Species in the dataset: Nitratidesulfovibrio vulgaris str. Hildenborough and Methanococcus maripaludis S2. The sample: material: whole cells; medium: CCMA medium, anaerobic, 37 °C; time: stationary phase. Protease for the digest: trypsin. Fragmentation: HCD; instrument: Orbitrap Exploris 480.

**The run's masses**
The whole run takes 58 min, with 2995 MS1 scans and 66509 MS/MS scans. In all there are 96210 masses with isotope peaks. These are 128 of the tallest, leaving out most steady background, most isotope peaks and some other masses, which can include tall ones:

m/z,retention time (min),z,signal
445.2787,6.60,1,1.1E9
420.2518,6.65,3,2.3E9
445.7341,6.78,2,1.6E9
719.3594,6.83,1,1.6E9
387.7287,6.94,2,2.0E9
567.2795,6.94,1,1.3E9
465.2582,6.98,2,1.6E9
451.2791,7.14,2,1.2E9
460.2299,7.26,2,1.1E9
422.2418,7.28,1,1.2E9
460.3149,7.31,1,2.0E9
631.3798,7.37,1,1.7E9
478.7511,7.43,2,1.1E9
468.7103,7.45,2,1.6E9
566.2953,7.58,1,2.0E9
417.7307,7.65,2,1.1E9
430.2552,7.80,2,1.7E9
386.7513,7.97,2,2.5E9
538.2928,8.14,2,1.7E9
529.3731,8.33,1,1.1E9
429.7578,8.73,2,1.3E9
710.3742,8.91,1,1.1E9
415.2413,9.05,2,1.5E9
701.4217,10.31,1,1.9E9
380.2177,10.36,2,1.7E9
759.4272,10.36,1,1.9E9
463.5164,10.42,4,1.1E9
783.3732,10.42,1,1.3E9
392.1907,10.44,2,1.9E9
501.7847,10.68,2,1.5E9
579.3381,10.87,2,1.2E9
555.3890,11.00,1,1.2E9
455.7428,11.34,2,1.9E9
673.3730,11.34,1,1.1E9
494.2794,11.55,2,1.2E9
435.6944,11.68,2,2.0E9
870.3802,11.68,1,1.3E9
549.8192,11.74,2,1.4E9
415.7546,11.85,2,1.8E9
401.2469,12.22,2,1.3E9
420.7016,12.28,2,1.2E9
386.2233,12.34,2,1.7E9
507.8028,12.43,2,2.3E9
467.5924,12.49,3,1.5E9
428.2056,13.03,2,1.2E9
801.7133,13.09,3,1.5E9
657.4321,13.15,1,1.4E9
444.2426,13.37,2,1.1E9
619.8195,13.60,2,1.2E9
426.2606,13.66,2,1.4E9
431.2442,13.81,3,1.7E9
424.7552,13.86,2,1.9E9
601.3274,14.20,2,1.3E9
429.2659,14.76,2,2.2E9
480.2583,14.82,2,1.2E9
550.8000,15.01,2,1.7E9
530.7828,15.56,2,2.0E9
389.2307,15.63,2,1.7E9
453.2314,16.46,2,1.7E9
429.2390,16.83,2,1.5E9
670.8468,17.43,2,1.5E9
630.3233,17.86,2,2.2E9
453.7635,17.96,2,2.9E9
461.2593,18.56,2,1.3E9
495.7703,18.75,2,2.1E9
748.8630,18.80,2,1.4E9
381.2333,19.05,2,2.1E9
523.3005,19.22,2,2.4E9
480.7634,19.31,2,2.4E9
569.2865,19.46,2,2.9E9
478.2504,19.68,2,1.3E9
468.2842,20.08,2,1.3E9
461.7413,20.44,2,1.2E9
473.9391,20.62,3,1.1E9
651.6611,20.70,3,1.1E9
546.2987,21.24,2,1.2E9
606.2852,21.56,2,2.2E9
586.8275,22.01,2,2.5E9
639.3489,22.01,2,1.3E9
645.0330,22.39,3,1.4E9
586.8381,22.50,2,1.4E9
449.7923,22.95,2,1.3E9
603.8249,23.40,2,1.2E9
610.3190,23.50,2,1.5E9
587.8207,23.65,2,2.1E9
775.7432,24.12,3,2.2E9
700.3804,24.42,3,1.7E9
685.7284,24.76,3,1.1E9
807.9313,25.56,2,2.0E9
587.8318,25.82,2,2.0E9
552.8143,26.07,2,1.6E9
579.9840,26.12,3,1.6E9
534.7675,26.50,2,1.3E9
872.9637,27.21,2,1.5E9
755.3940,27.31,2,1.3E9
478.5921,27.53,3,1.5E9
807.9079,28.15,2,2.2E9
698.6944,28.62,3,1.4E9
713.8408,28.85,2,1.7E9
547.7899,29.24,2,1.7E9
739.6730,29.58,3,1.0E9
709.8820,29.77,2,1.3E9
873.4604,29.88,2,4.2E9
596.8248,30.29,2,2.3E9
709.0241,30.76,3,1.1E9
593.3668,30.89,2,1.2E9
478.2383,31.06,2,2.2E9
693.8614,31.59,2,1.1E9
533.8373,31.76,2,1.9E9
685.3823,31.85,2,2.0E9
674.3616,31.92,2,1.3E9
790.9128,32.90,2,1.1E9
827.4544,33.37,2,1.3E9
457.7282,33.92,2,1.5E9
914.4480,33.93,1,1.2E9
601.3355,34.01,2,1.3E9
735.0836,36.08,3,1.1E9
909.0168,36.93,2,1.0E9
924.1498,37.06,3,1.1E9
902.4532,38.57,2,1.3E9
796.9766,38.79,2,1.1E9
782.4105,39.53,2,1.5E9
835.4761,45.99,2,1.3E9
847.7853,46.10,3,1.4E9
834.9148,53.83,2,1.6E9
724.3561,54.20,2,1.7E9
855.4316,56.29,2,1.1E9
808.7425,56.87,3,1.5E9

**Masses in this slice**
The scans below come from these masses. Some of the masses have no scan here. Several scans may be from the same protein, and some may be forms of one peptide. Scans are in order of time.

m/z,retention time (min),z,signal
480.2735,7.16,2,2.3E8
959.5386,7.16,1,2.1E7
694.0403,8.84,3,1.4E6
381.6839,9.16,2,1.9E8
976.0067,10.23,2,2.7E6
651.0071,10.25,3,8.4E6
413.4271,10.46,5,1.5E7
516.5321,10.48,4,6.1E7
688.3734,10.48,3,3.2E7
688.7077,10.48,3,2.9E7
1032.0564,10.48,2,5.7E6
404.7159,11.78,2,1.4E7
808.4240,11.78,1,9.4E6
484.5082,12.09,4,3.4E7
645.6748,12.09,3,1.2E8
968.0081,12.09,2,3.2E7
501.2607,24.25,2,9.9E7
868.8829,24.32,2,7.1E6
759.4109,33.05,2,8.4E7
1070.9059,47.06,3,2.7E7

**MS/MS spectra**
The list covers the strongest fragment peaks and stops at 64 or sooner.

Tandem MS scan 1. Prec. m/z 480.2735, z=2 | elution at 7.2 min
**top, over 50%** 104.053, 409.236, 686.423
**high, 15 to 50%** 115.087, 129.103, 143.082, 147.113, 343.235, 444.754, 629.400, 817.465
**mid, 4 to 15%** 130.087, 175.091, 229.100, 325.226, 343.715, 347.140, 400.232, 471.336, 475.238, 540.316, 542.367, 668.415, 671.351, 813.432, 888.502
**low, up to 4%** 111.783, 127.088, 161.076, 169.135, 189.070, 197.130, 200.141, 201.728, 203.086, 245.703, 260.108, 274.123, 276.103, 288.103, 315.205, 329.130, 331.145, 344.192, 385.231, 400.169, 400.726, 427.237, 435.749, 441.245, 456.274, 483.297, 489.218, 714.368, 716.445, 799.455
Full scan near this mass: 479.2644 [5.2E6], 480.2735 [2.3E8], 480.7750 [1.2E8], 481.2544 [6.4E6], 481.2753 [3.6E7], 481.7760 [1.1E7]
Putative peptide: AAMGSAKPVK - 99%
Fragment annotation: 147.11 y1, 343.24 y3, 471.34 y4, 542.37 y5, 629.40 y6, 315.21 y6²⁺, 686.42 y7, 343.72 y7²⁺, 817.47 y8, 409.24 y8²⁺, 888.50 y9, 444.75 y9²⁺, 143.08 b2, 274.12 b3, 331.15 b4, 489.22 b6, 714.37 b8, 813.43 b9, 129.10 y1-H2O, 130.09 y1-NH3, 325.23 y3-H2O, 668.42 y7-H2O, 799.46 y8-H2O, 400.23 y8-H2O²⁺, 400.73 y8-NH3²⁺, 435.75 y9-H2O²⁺, 400.17 b5-H2O, 115.09 a2, 161.08 int MG-CO, 169.14 int PV-CO, 175.09 int AM-CO, 189.07 int MG, 197.13 int PV, 200.14 int AK, 203.09 int AM, 260.11 int AMG, 276.10 int MGS, 344.19 int GSAK, 347.14 int AMGS, 104.05 imm. M

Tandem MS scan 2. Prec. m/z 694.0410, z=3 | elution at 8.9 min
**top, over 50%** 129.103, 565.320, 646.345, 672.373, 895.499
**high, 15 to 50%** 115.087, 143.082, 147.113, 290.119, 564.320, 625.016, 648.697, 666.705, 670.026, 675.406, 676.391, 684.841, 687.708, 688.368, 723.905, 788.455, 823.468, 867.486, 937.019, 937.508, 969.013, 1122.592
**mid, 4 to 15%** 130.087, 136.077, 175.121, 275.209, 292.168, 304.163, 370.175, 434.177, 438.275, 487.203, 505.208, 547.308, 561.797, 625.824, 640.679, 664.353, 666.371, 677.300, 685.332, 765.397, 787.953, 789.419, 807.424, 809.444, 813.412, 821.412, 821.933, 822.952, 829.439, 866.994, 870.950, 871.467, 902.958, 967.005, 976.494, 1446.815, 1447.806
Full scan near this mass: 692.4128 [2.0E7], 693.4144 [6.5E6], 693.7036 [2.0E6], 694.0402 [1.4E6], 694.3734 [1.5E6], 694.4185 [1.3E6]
Putative peptide: AAM[+15.9949]GSAKPVKGQGAEELYKK isolated at M+1 - 99%
Fragment annotation: 147.11 y1, 275.21 y2, 438.28 y3, 809.44 y6, 937.51 y8, 1122.59 y10, 561.80 y10²⁺, 1446.82 y13, 723.91 y13²⁺, 787.95 y14²⁺, 823.47 y15²⁺, 866.99 y16²⁺, 895.50 y17²⁺, 969.01 y18²⁺, 646.35 y18³⁺, 670.03 y19³⁺, 143.08 b2, 290.12 b3, 434.18 b5, 505.21 b6, 829.44 b9, 821.41 b17²⁺, 902.96 b18²⁺, 967.01 b19²⁺, 129.10 y1-H2O, 130.09 y1-NH3, 666.37 y12-H2O²⁺, 937.02 y18-CH4SO²⁺, 370.18 b5-CH4SO, 487.20 b6-H2O, 115.09 a2, 672.37 prec-CH4SO³⁺, 687.71 prec-H2O³⁺, 292.17 int YK, 136.08 imm. Y, 788.46 y14²⁺ isotope, 1447.81 y13 isotope

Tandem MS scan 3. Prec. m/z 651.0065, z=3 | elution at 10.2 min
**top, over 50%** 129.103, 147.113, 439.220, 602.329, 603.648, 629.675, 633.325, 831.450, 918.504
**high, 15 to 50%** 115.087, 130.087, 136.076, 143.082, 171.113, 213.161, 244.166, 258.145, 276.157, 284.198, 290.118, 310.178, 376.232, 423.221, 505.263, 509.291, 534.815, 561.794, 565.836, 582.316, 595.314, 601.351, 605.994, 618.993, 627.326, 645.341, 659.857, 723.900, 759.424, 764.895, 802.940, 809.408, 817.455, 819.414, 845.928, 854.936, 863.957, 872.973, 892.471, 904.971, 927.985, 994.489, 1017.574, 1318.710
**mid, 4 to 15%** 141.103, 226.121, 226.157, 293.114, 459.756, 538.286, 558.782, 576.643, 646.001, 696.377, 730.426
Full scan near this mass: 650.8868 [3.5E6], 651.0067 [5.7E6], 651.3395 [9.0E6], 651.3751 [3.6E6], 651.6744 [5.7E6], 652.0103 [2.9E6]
Against scan 1, the neutral mass is about 991.47 Da heavier. Recurring here: scan 1's b2 and y1. Shifted by that mass, divided by the ion's charge: that scan's y8²⁺ to 904.97 (y17²⁺ here).
Putative peptide: AAM[+15.9949]GSAKPVKGQGAEELYK - 99%
Fragment annotation: 147.11 y1, 310.18 y2, 809.41 y7, 994.49 y9, 561.79 y10²⁺, 1318.71 y12, 659.86 y12²⁺, 723.90 y13²⁺, 759.42 y14²⁺, 802.94 y15²⁺, 831.45 y16²⁺, 904.97 y17²⁺, 603.65 y17³⁺, 143.08 b2, 290.12 b3, 129.10 y1-H2O, 130.09 y1-NH3, 602.33 y11-H2O²⁺, 872.97 y17-CH4SO²⁺, 226.12 b3-CH4SO, 627.33 b14-NH3²⁺, 115.09 a2, 629.68 prec-CH4SO³⁺, 136.08 imm. Y
Apparently also in the isolation window: VAIVTSKPQTTR, charge 2, m/z 650.89; its peaks: 171.11 b2, 284.20 b3, 730.43 y6, 817.46 y7, 918.50 y8, 1017.57 y9

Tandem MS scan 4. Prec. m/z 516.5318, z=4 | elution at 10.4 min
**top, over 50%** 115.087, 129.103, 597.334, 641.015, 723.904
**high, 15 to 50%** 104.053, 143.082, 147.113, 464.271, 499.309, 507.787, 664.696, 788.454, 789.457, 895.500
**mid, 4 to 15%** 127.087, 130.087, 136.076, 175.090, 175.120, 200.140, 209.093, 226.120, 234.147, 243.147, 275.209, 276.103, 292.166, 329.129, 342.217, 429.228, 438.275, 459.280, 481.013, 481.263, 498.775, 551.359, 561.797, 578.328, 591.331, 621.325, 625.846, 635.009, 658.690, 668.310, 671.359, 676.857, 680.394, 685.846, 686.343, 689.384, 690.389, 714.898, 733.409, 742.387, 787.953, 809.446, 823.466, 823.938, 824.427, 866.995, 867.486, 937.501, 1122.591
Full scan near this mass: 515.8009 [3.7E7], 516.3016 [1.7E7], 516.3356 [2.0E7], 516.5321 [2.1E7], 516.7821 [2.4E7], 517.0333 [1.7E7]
Compared with scan 1, the neutral mass is about 1103.57 Da heavier. The peaks in common include scan 1's b2 and y1. Shifted by that mass, divided by the ion's charge: that scan's y6²⁺ to 867.00 (y16²⁺ here), y7²⁺ to 895.50 (y17²⁺ here).
Putative peptide: AAMGSAKPVKGQGAEELYKK - 99%
Fragment annotation: 147.11 y1, 275.21 y2, 438.28 y3, 551.36 y4, 680.39 y5, 809.45 y6, 937.50 y8, 1122.59 y10, 561.80 y10²⁺, 625.85 y11²⁺, 723.90 y13²⁺, 787.95 y14²⁺, 823.47 y15²⁺, 867.00 y16²⁺, 578.33 y16³⁺, 895.50 y17²⁺, 597.33 y17³⁺, 641.02 y18³⁺, 481.01 y18⁴⁺, 664.70 y19³⁺, 498.78 y19⁴⁺, 143.08 b2, 129.10 y1-H2O, 130.09 y1-NH3, 714.90 y13-H2O²⁺, 115.09 a2, 200.14 int AK, 276.10 int MGS, 292.17 int YK, 104.05 imm. M, 136.08 imm. Y, 481.26 y18⁴⁺ isotope, 788.45 y14²⁺ isotope

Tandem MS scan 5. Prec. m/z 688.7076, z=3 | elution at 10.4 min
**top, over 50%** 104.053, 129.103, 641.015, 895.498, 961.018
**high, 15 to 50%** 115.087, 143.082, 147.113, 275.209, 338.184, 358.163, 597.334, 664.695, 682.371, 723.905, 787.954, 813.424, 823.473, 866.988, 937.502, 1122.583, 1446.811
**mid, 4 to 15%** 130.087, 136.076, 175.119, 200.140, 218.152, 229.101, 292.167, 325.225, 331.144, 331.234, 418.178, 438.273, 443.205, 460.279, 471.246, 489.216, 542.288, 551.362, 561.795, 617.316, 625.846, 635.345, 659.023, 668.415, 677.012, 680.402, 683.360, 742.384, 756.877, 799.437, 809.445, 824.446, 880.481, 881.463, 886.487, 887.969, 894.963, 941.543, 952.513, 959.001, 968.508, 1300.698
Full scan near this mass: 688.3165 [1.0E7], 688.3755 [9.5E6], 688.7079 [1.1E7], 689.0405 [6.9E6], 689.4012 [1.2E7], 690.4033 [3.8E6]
Putative peptide: AAMGSAKPVKGQGAEELYKK isolated at M+1 - 99%
Fragment annotation: 147.11 y1, 275.21 y2, 438.27 y3, 551.36 y4, 680.40 y5, 809.45 y6, 880.48 y7, 937.50 y8, 1122.58 y10, 561.80 y10²⁺, 625.85 y11²⁺, 1446.81 y13, 723.91 y13²⁺, 787.95 y14²⁺, 823.47 y15²⁺, 866.99 y16²⁺, 895.50 y17²⁺, 597.33 y17³⁺, 961.02 y18²⁺, 641.02 y18³⁺, 664.70 y19³⁺, 143.08 b2, 331.14 b4, 418.18 b5, 489.22 b6, 617.32 b7, 813.42 b9, 756.88 b16²⁺, 894.96 b18²⁺, 959.00 b19²⁺, 129.10 y1-H2O, 130.09 y1-NH3, 886.49 y17-H2O²⁺, 952.51 y18-NH3²⁺, 683.36 b15-H2O²⁺, 115.09 a2, 682.37 prec-H2O³⁺, 200.14 int AK, 292.17 int YK, 325.23 int KPV, 104.05 imm. M, 136.08 imm. Y

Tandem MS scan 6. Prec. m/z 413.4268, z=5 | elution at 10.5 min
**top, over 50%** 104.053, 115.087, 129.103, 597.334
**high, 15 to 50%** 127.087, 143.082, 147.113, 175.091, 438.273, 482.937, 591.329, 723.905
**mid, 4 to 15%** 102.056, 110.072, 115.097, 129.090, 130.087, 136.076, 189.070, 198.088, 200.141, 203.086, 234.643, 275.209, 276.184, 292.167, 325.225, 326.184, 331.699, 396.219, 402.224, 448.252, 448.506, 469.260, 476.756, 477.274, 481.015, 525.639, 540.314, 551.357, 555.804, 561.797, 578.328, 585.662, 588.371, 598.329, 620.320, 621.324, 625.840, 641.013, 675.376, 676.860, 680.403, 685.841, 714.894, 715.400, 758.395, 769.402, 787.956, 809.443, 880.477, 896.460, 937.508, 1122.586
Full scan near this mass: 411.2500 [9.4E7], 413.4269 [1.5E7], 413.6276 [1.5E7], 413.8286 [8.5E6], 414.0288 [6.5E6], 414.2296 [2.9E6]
Same neutral mass as scan 4, at another charge and at about the same time. Shared peaks include scan 4's y10, y10²⁺, y11²⁺, y13²⁺, y14²⁺, y16³⁺, y17³⁺ and y18³⁺.
Putative peptide: AAMGSAKPVKGQGAEELYKK - 99%
Fragment annotation: 147.11 y1, 275.21 y2, 438.27 y3, 551.36 y4, 276.18 y4²⁺, 680.40 y5, 809.44 y6, 880.48 y7, 937.51 y8, 469.26 y8²⁺, 1122.59 y10, 561.80 y10²⁺, 625.84 y11²⁺, 675.38 y12²⁺, 723.91 y13²⁺, 482.94 y13³⁺, 787.96 y14²⁺, 525.64 y14³⁺, 578.33 y16³⁺, 597.33 y17³⁺, 641.01 y18³⁺, 143.08 b2, 129.10 y1-H2O, 130.09 y1-NH3, 331.70 y5-H2O²⁺, 396.22 y6-H2O²⁺, 714.89 y13-H2O²⁺, 715.40 y13-NH3²⁺, 115.09 a2, 175.09 int AM-CO, 189.07 int MG, 200.14 int AK, 203.09 int AM, 292.17 int YK, 325.23 int KPV, 102.06 imm. E, 104.05 imm. M, 136.08 imm. Y

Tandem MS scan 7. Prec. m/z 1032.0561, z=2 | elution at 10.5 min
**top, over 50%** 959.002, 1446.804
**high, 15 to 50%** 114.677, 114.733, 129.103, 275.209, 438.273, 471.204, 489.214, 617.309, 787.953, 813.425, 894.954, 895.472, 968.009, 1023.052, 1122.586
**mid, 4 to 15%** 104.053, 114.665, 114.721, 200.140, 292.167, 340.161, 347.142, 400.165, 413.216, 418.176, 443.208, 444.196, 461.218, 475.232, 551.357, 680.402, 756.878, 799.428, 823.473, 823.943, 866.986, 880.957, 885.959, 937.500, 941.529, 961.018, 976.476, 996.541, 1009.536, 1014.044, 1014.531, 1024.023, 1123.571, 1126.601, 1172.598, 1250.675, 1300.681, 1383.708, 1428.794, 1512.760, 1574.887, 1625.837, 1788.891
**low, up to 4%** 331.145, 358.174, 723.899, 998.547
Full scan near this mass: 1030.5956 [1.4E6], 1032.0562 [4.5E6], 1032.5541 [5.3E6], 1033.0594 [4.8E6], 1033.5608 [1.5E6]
The same neutral mass as scan 6, at another charge and at about the same time. Recurring here: that scan's y2, y3, y4, y5, y8, y10, y13²⁺ and y14²⁺.
Putative peptide: AAMGSAKPVKGQGAEELYKK - 99%
Fragment annotation: 275.21 y2, 438.27 y3, 551.36 y4, 680.40 y5, 937.50 y8, 1122.59 y10, 1250.68 y11, 1446.80 y13, 723.90 y13²⁺, 1574.89 y14, 787.95 y14²⁺, 823.47 y15²⁺, 866.99 y16²⁺, 961.02 y18²⁺, 996.54 y19²⁺, 331.15 b4, 418.18 b5, 489.21 b6, 617.31 b7, 813.43 b9, 941.53 b10, 998.55 b11, 1126.60 b12, 1383.71 b15, 1512.76 b16, 756.88 b16²⁺, 1625.84 b17, 1788.89 b18, 894.95 b18²⁺, 959.00 b19²⁺, 129.10 y1-H2O, 1428.79 y13-H2O, 400.17 b5-H2O, 471.20 b6-H2O, 885.96 b18-H2O²⁺, 461.22 a6, 1023.05 prec-H2O²⁺, 200.14 int AK, 292.17 int YK, 347.14 int AMGS, 104.05 imm. M

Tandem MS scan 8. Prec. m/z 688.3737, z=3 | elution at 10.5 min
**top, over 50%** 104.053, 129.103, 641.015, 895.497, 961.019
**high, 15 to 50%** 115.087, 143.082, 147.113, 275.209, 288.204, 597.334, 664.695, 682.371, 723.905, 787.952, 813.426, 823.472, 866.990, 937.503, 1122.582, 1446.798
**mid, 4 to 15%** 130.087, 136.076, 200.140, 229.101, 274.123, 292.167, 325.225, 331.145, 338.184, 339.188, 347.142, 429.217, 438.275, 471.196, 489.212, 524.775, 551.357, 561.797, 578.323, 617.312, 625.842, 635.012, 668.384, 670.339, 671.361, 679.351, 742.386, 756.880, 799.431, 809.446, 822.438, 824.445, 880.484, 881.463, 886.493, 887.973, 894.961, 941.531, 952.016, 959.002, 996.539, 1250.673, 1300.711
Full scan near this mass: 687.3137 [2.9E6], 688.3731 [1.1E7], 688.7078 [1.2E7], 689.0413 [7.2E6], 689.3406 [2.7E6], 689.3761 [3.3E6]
The same neutral mass as scan 4, at another charge and at about the same time. Shared peaks include scan 4's y13²⁺, y14²⁺, y15²⁺, y16²⁺, y17²⁺, y17³⁺, y18³⁺ and y19³⁺.
Putative peptide: AAMGSAKPVKGQGAEELYKK - 99%
Fragment annotation: 147.11 y1, 275.21 y2, 438.28 y3, 551.36 y4, 809.45 y6, 880.48 y7, 937.50 y8, 1122.58 y10, 561.80 y10²⁺, 1250.67 y11, 625.84 y11²⁺, 1446.80 y13, 723.91 y13²⁺, 787.95 y14²⁺, 823.47 y15²⁺, 866.99 y16²⁺, 895.50 y17²⁺, 597.33 y17³⁺, 961.02 y18²⁺, 641.02 y18³⁺, 996.54 y19²⁺, 664.70 y19³⁺, 143.08 b2, 274.12 b3, 331.15 b4, 489.21 b6, 617.31 b7, 813.43 b9, 941.53 b10, 756.88 b16²⁺, 894.96 b18²⁺, 959.00 b19²⁺, 129.10 y1-H2O, 130.09 y1-NH3, 524.78 y9-NH3²⁺, 886.49 y17-H2O²⁺, 952.02 y18-H2O²⁺, 115.09 a2, 682.37 prec-H2O³⁺, 200.14 int AK, 292.17 int YK, 325.23 int KPV, 347.14 int AMGS, 104.05 imm. M, 136.08 imm. Y

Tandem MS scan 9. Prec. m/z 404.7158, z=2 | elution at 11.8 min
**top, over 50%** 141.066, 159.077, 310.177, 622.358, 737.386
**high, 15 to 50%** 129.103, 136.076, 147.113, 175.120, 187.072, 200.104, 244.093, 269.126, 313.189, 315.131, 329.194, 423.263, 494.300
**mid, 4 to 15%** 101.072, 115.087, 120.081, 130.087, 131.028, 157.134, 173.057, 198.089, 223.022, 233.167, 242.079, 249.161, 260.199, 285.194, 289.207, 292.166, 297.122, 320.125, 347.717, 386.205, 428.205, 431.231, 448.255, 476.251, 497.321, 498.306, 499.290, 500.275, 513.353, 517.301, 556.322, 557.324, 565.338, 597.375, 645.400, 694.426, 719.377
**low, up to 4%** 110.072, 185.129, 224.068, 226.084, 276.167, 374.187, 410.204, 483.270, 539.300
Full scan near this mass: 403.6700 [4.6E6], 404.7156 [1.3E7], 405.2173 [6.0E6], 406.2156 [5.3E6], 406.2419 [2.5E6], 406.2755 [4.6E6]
Putative peptide: ADGAALYK - 99%
Fragment annotation: 147.11 y1, 310.18 y2, 423.26 y3, 494.30 y4, 565.34 y5, 622.36 y6, 737.39 y7, 187.07 b2, 244.09 b3, 315.13 b4, 129.10 y1-H2O, 130.09 y1-NH3, 292.17 y2-H2O, 719.38 y7-H2O, 226.08 b3-H2O, 297.12 b4-H2O, 159.08 a2, 157.13 int AL-CO, 173.06 int DG, 185.13 int AL, 200.10 int GAA, 313.19 int GAAL, 136.08 imm. Y

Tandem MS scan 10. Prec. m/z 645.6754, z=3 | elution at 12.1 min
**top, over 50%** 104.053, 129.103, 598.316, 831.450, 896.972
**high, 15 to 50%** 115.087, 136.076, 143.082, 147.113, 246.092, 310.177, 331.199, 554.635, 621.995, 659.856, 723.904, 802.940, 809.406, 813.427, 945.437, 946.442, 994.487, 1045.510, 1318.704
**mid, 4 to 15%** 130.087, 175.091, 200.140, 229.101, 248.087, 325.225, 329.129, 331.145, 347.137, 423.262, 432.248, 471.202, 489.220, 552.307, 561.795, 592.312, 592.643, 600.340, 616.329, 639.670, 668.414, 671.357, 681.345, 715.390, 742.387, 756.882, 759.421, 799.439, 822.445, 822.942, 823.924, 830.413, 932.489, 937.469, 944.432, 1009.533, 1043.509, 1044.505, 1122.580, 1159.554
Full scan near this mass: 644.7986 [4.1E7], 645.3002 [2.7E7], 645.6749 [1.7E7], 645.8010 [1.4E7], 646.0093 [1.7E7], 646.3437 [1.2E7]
Compared with scan 3, the neutral mass is about 15.99 Da lighter. Shared peaks include scan 3's y9, y10²⁺, y12, y12²⁺, y13²⁺, y14²⁺, y15²⁺ and y16²⁺. Moved by the same mass, divided by the ion's charge: scan 3's y17²⁺ to 896.97, y17³⁺ to 598.32.
Putative peptide: AAMGSAKPVKGQGAEELYK - 99%
Fragment annotation: 147.11 y1, 310.18 y2, 423.26 y3, 552.31 y4, 681.35 y5, 809.41 y7, 937.47 y8, 994.49 y9, 1122.58 y10, 561.80 y10²⁺, 1318.70 y12, 659.86 y12²⁺, 723.90 y13²⁺, 759.42 y14²⁺, 802.94 y15²⁺, 831.45 y16²⁺, 554.64 y16³⁺, 896.97 y17²⁺, 598.32 y17³⁺, 932.49 y18²⁺, 622.00 y18³⁺, 143.08 b2, 331.15 b4, 489.22 b6, 813.43 b9, 592.31 b13²⁺, 756.88 b16²⁺, 129.10 y1-H2O, 130.09 y1-NH3, 715.39 y13-NH3²⁺, 822.45 y16-H2O²⁺, 822.94 y16-NH3²⁺, 471.20 b6-H2O, 115.09 a2, 639.67 prec-H2O³⁺, 200.14 int AK, 325.23 int KPV, 347.14 int AMGS, 104.05 imm. M, 136.08 imm. Y
Apparently also in the isolation window: MNVDDNPATPSK, charge 2, m/z 644.80; its peaks: 246.09 b2, 331.20 y3, 432.25 y4, 600.34 y6, 944.43 y9, 1043.51 y10

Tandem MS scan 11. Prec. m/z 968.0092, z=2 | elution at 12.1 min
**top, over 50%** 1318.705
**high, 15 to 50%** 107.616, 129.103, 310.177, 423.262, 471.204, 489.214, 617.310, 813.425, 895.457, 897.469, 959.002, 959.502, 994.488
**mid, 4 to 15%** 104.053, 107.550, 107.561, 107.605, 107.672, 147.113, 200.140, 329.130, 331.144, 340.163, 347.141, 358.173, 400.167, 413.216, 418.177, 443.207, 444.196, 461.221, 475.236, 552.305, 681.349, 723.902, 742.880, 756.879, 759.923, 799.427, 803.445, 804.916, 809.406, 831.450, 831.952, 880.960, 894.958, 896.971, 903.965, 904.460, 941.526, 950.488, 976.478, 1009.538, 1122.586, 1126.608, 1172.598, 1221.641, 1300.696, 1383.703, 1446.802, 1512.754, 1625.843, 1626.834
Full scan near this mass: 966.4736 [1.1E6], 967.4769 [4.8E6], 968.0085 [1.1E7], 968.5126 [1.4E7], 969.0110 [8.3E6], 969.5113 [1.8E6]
Same neutral mass as scan 10, in a different charge state and at about the same time. Shared peaks include that scan's y5, y7, y9, y10, y12, y13²⁺, y16²⁺ and y17²⁺.
Putative peptide: AAMGSAKPVKGQGAEELYK - 99%
Fragment annotation: 147.11 y1, 310.18 y2, 423.26 y3, 552.31 y4, 681.35 y5, 809.41 y7, 994.49 y9, 1122.59 y10, 1221.64 y11, 1318.71 y12, 1446.80 y13, 723.90 y13²⁺, 831.45 y16²⁺, 896.97 y17²⁺, 331.14 b4, 418.18 b5, 489.21 b6, 617.31 b7, 813.43 b9, 941.53 b10, 1126.61 b12, 1383.70 b15, 1512.75 b16, 756.88 b16²⁺, 1625.84 b17, 894.96 b18²⁺, 129.10 y1-H2O, 976.48 y9-H2O, 1300.70 y12-H2O, 400.17 b5-H2O, 471.20 b6-H2O, 804.92 b17-NH3²⁺, 461.22 a6, 959.00 prec-H2O²⁺, 959.50 prec-NH3²⁺, 200.14 int AK, 347.14 int AMGS, 104.05 imm. M, 831.95 y16²⁺ isotope, 895.46 b18²⁺ isotope, 897.47 y17²⁺ isotope, 1626.83 b17 isotope

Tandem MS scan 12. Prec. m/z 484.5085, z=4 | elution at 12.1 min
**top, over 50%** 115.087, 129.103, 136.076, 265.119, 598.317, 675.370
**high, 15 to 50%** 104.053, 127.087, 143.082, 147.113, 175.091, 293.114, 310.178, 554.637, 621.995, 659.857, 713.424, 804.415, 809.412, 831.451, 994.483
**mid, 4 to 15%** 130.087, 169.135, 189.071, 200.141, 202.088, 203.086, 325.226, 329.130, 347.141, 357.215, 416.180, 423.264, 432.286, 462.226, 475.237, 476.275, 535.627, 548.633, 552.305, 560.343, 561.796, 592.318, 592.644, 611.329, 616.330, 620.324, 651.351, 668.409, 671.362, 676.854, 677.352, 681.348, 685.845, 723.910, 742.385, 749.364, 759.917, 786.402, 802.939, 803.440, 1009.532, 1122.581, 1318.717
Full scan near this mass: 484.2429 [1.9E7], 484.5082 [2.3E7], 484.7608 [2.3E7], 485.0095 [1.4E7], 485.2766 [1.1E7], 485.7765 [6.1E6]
The same neutral mass as scan 10, in a different charge state and at about the same time. Recurring here: scan 10's y12, y12²⁺, y13²⁺, y15²⁺, y16²⁺, y16³⁺, y17³⁺ and y18³⁺.
Putative peptide: AAMGSAKPVKGQGAEELYK - 99%
Fragment annotation: 147.11 y1, 310.18 y2, 423.26 y3, 552.31 y4, 681.35 y5, 809.41 y7, 994.48 y9, 1122.58 y10, 561.80 y10²⁺, 611.33 y11²⁺, 1318.72 y12, 659.86 y12²⁺, 723.91 y13²⁺, 802.94 y15²⁺, 535.63 y15³⁺, 831.45 y16²⁺, 554.64 y16³⁺, 598.32 y17³⁺, 622.00 y18³⁺, 143.08 b2, 592.32 b13²⁺, 129.10 y1-H2O, 130.09 y1-NH3, 804.42 b17-H2O²⁺, 115.09 a2, 175.09 int AM-CO, 189.07 int MG, 200.14 int AK, 203.09 int AM, 325.23 int KPV, 347.14 int AMGS, 104.05 imm. M, 136.08 imm. Y, 803.44 y15²⁺ isotope

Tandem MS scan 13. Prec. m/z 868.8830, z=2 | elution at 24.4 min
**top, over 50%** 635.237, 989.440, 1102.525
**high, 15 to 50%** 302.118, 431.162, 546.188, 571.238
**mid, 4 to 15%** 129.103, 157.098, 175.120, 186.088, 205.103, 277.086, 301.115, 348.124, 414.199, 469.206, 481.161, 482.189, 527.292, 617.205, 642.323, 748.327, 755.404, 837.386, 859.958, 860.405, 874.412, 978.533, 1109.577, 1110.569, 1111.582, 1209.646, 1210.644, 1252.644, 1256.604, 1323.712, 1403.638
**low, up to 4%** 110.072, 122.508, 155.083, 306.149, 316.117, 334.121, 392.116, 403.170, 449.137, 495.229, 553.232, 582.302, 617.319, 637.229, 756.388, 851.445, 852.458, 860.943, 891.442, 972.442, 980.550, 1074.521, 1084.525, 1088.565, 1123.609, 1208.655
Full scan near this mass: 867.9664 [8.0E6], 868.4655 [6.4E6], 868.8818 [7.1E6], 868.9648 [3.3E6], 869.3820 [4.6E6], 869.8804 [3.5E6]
Putative peptide: TMDLRQEDLPGM[+15.9949]EDA - 99%
Fragment annotation: 334.12 y3, 481.16 y4, 635.24 y6, 748.33 y7, 348.12 b3, 617.32 b5, 874.41 b7, 989.44 b8, 495.23 b8²⁺, 1102.53 b9, 1256.60 b11, 1403.64 b12, 316.12 y3-H2O, 571.24 y6-CH4SO, 1084.53 b9-H2O, 205.10 a2, 155.08 int PG, 277.09 int M[+15.9949]E, 302.12 int PGM[+15.9949], 392.12 int M[+15.9949]ED, 431.16 int PGM[+15.9949]E, 449.14 int GM[+15.9949]ED, 546.19 int PGM[+15.9949]ED

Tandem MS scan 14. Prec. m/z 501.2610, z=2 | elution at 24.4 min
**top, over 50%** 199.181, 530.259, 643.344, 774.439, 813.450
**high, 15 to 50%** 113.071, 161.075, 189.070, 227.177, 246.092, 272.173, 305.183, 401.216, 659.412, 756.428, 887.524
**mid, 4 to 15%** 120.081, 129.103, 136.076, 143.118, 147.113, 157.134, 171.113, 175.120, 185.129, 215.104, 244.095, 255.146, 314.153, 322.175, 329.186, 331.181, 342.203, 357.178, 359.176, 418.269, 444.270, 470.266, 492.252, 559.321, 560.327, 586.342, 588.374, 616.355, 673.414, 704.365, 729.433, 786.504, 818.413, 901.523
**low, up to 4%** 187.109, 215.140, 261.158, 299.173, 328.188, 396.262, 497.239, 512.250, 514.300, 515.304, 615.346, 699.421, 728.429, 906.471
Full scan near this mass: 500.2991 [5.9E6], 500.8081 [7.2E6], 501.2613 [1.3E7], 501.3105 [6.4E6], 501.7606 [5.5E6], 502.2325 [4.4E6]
Putative peptide: GMGLLEEPR - 99%
Fragment annotation: 175.12 y1, 272.17 y2, 401.22 y3, 530.26 y4, 643.34 y5, 322.18 y5²⁺, 756.43 y6, 813.45 y7, 189.07 b2, 246.09 b3, 359.18 b4, 255.15 y2-NH3, 512.25 y4-H2O, 161.08 a2, 331.18 a4, 492.25 prec-H2O²⁺, 143.12 int GL-CO, 171.11 int GL
Apparently also in the isolation window: IIDAGLISAK, charge 2, m/z 500.81; its peaks: 147.11 y1, 227.18 b2, 305.18 y3, 342.20 b3, 418.27 y4, 470.27 b5, 588.37 y6, 659.41 y7, 774.44 y8, 887.52 y9

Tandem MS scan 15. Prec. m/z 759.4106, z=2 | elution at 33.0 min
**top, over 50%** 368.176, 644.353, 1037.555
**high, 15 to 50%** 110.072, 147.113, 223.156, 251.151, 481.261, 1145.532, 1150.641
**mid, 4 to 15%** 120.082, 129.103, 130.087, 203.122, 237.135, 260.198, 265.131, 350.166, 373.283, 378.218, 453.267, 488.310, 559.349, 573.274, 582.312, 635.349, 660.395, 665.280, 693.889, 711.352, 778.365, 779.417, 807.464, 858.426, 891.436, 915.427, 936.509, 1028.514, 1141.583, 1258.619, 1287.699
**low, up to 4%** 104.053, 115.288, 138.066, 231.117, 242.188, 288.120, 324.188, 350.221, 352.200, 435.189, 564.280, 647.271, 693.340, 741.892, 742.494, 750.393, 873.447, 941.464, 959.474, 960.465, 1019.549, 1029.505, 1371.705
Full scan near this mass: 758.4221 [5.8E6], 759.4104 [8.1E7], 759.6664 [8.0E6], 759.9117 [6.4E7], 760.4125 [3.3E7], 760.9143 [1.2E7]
Putative peptide: MVHITEFTADLIK - 99%
Fragment annotation: 147.11 y1, 260.20 y2, 373.28 y3, 488.31 y4, 559.35 y5, 660.40 y6, 807.46 y7, 936.51 y8, 1037.56 y9, 1150.64 y10, 1287.70 y11, 644.35 y11²⁺, 693.89 y12²⁺, 231.12 b2, 368.18 b3, 481.26 b4, 582.31 b5, 711.35 b6, 858.43 b7, 959.47 b8, 1145.53 b10, 573.27 b10²⁺, 1258.62 b11, 1371.71 b12, 129.10 y1-H2O, 130.09 y1-NH3, 242.19 y2-H2O, 1019.55 y9-H2O, 635.35 y11-H2O²⁺, 350.17 b3-H2O, 693.34 b6-H2O, 941.46 b8-H2O, 203.12 a2, 453.27 a4, 223.16 int HI-CO, 237.14 int VH, 251.15 int HI, 288.12 int TAD, 350.22 int VHI, 352.20 int HIT, 435.19 int FTAD, 104.05 imm. M, 110.07 imm. H, 120.08 imm. F

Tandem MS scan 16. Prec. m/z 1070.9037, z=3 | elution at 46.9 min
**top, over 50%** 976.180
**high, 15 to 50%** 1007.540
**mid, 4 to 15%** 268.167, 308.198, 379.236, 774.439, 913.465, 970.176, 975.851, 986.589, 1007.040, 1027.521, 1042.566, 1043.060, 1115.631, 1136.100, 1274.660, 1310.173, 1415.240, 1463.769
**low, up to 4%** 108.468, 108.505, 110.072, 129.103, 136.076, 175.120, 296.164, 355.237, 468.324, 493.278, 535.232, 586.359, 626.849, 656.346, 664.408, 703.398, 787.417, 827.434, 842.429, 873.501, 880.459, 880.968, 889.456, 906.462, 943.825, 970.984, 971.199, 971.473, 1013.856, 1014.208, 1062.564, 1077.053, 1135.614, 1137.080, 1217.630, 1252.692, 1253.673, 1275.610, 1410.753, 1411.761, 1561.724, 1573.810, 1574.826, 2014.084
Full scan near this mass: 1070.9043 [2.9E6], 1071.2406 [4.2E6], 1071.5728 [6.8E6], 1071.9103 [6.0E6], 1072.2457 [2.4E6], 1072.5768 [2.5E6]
Putative peptide: ATLPPLANYWAPGVSVYGTHELVANALVMR - 90%
Fragment annotation: 175.12 y1, 703.40 y6, 774.44 y7, 873.50 y8, 986.59 y9, 1115.63 y10, 1252.69 y11, 626.85 y11²⁺, 1410.75 y13, 1573.81 y14, 787.42 y14²⁺, 880.46 y16²⁺, 1007.04 y19²⁺, 1042.57 y20²⁺, 975.85 y27³⁺, 664.41 b7, 268.17 b3-H2O, 308.20 int LPP, 379.24 int PPLA, 493.28 int PPLAN, 535.23 int ANYW, 656.35 int PPLANY, 110.07 imm. H, 136.08 imm. Y, 880.97 y16²⁺ isotope, 1007.54 y19²⁺ isotope, 1043.06 y20²⁺ isotope, 1411.76 y13 isotope, 1574.83 y14 isotope
Apparently also in the isolation window: AAVILISDGEANVGMDPVTAAK, charge 2, m/z 1071.56; its peaks: 355.24 b4, 468.32 b5, 586.36 y6, 889.46 y9, 1561.72 y16

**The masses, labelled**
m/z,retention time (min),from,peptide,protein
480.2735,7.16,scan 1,AAMGSAKPVK,cyf
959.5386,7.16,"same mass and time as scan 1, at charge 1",AAMGSAKPVK,cyf
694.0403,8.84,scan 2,AAM[+15.9949]GSAKPVKGQGAEELYKK isolated at M+1,cyf
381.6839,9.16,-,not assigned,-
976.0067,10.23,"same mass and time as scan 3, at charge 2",AAM[+15.9949]GSAKPVKGQGAEELYK,cyf
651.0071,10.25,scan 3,AAM[+15.9949]GSAKPVKGQGAEELYK,cyf
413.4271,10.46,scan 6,AAMGSAKPVKGQGAEELYKK,cyf
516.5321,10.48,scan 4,AAMGSAKPVKGQGAEELYKK,cyf
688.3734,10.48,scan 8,AAMGSAKPVKGQGAEELYKK,cyf
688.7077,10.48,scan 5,AAMGSAKPVKGQGAEELYKK isolated at M+1,cyf
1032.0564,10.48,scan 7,AAMGSAKPVKGQGAEELYKK,cyf
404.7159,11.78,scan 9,ADGAALYK,cyf
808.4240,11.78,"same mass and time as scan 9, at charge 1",ADGAALYK,cyf
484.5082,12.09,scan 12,AAMGSAKPVKGQGAEELYK,cyf
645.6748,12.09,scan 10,AAMGSAKPVKGQGAEELYK,cyf
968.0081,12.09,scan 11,AAMGSAKPVKGQGAEELYK,cyf
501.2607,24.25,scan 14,GMGLLEEPR,"Reductase, iron-sulfur binding subunit, putative (Q72CJ4)"
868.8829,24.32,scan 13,TMDLRQEDLPGM[+15.9949]EDA,"Reductase, iron-sulfur binding subunit, putative (Q72CJ4)"
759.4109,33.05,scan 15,MVHITEFTADLIK,"Reductase, iron-sulfur binding subunit, putative (Q72CJ4)"
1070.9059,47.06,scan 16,ATLPPLANYWAPGVSVYGTHELVANALVMR,"Reductase, iron-sulfur binding subunit, putative (Q72CJ4)"

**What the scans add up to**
- Scans 1, 2, 3, 4, 5, 6, 7, 8, 9, 10, 11 and 12: 4 peptides of Cytochrome c-553 (cyf, P04032, Nitratidesulfovibrio vulgaris). These scans cover residues 25-32 and 45-64 of its 103 residues.
- Scans 13, 14, 15 and 16: 4 peptides of Reductase, iron-sulfur binding subunit, putative (DVU_1289, Q72CJ4, Nitratidesulfovibrio vulgaris). These scans cover residues 368-380, 407-415, 487-516 and 522-536 of its 536 residues.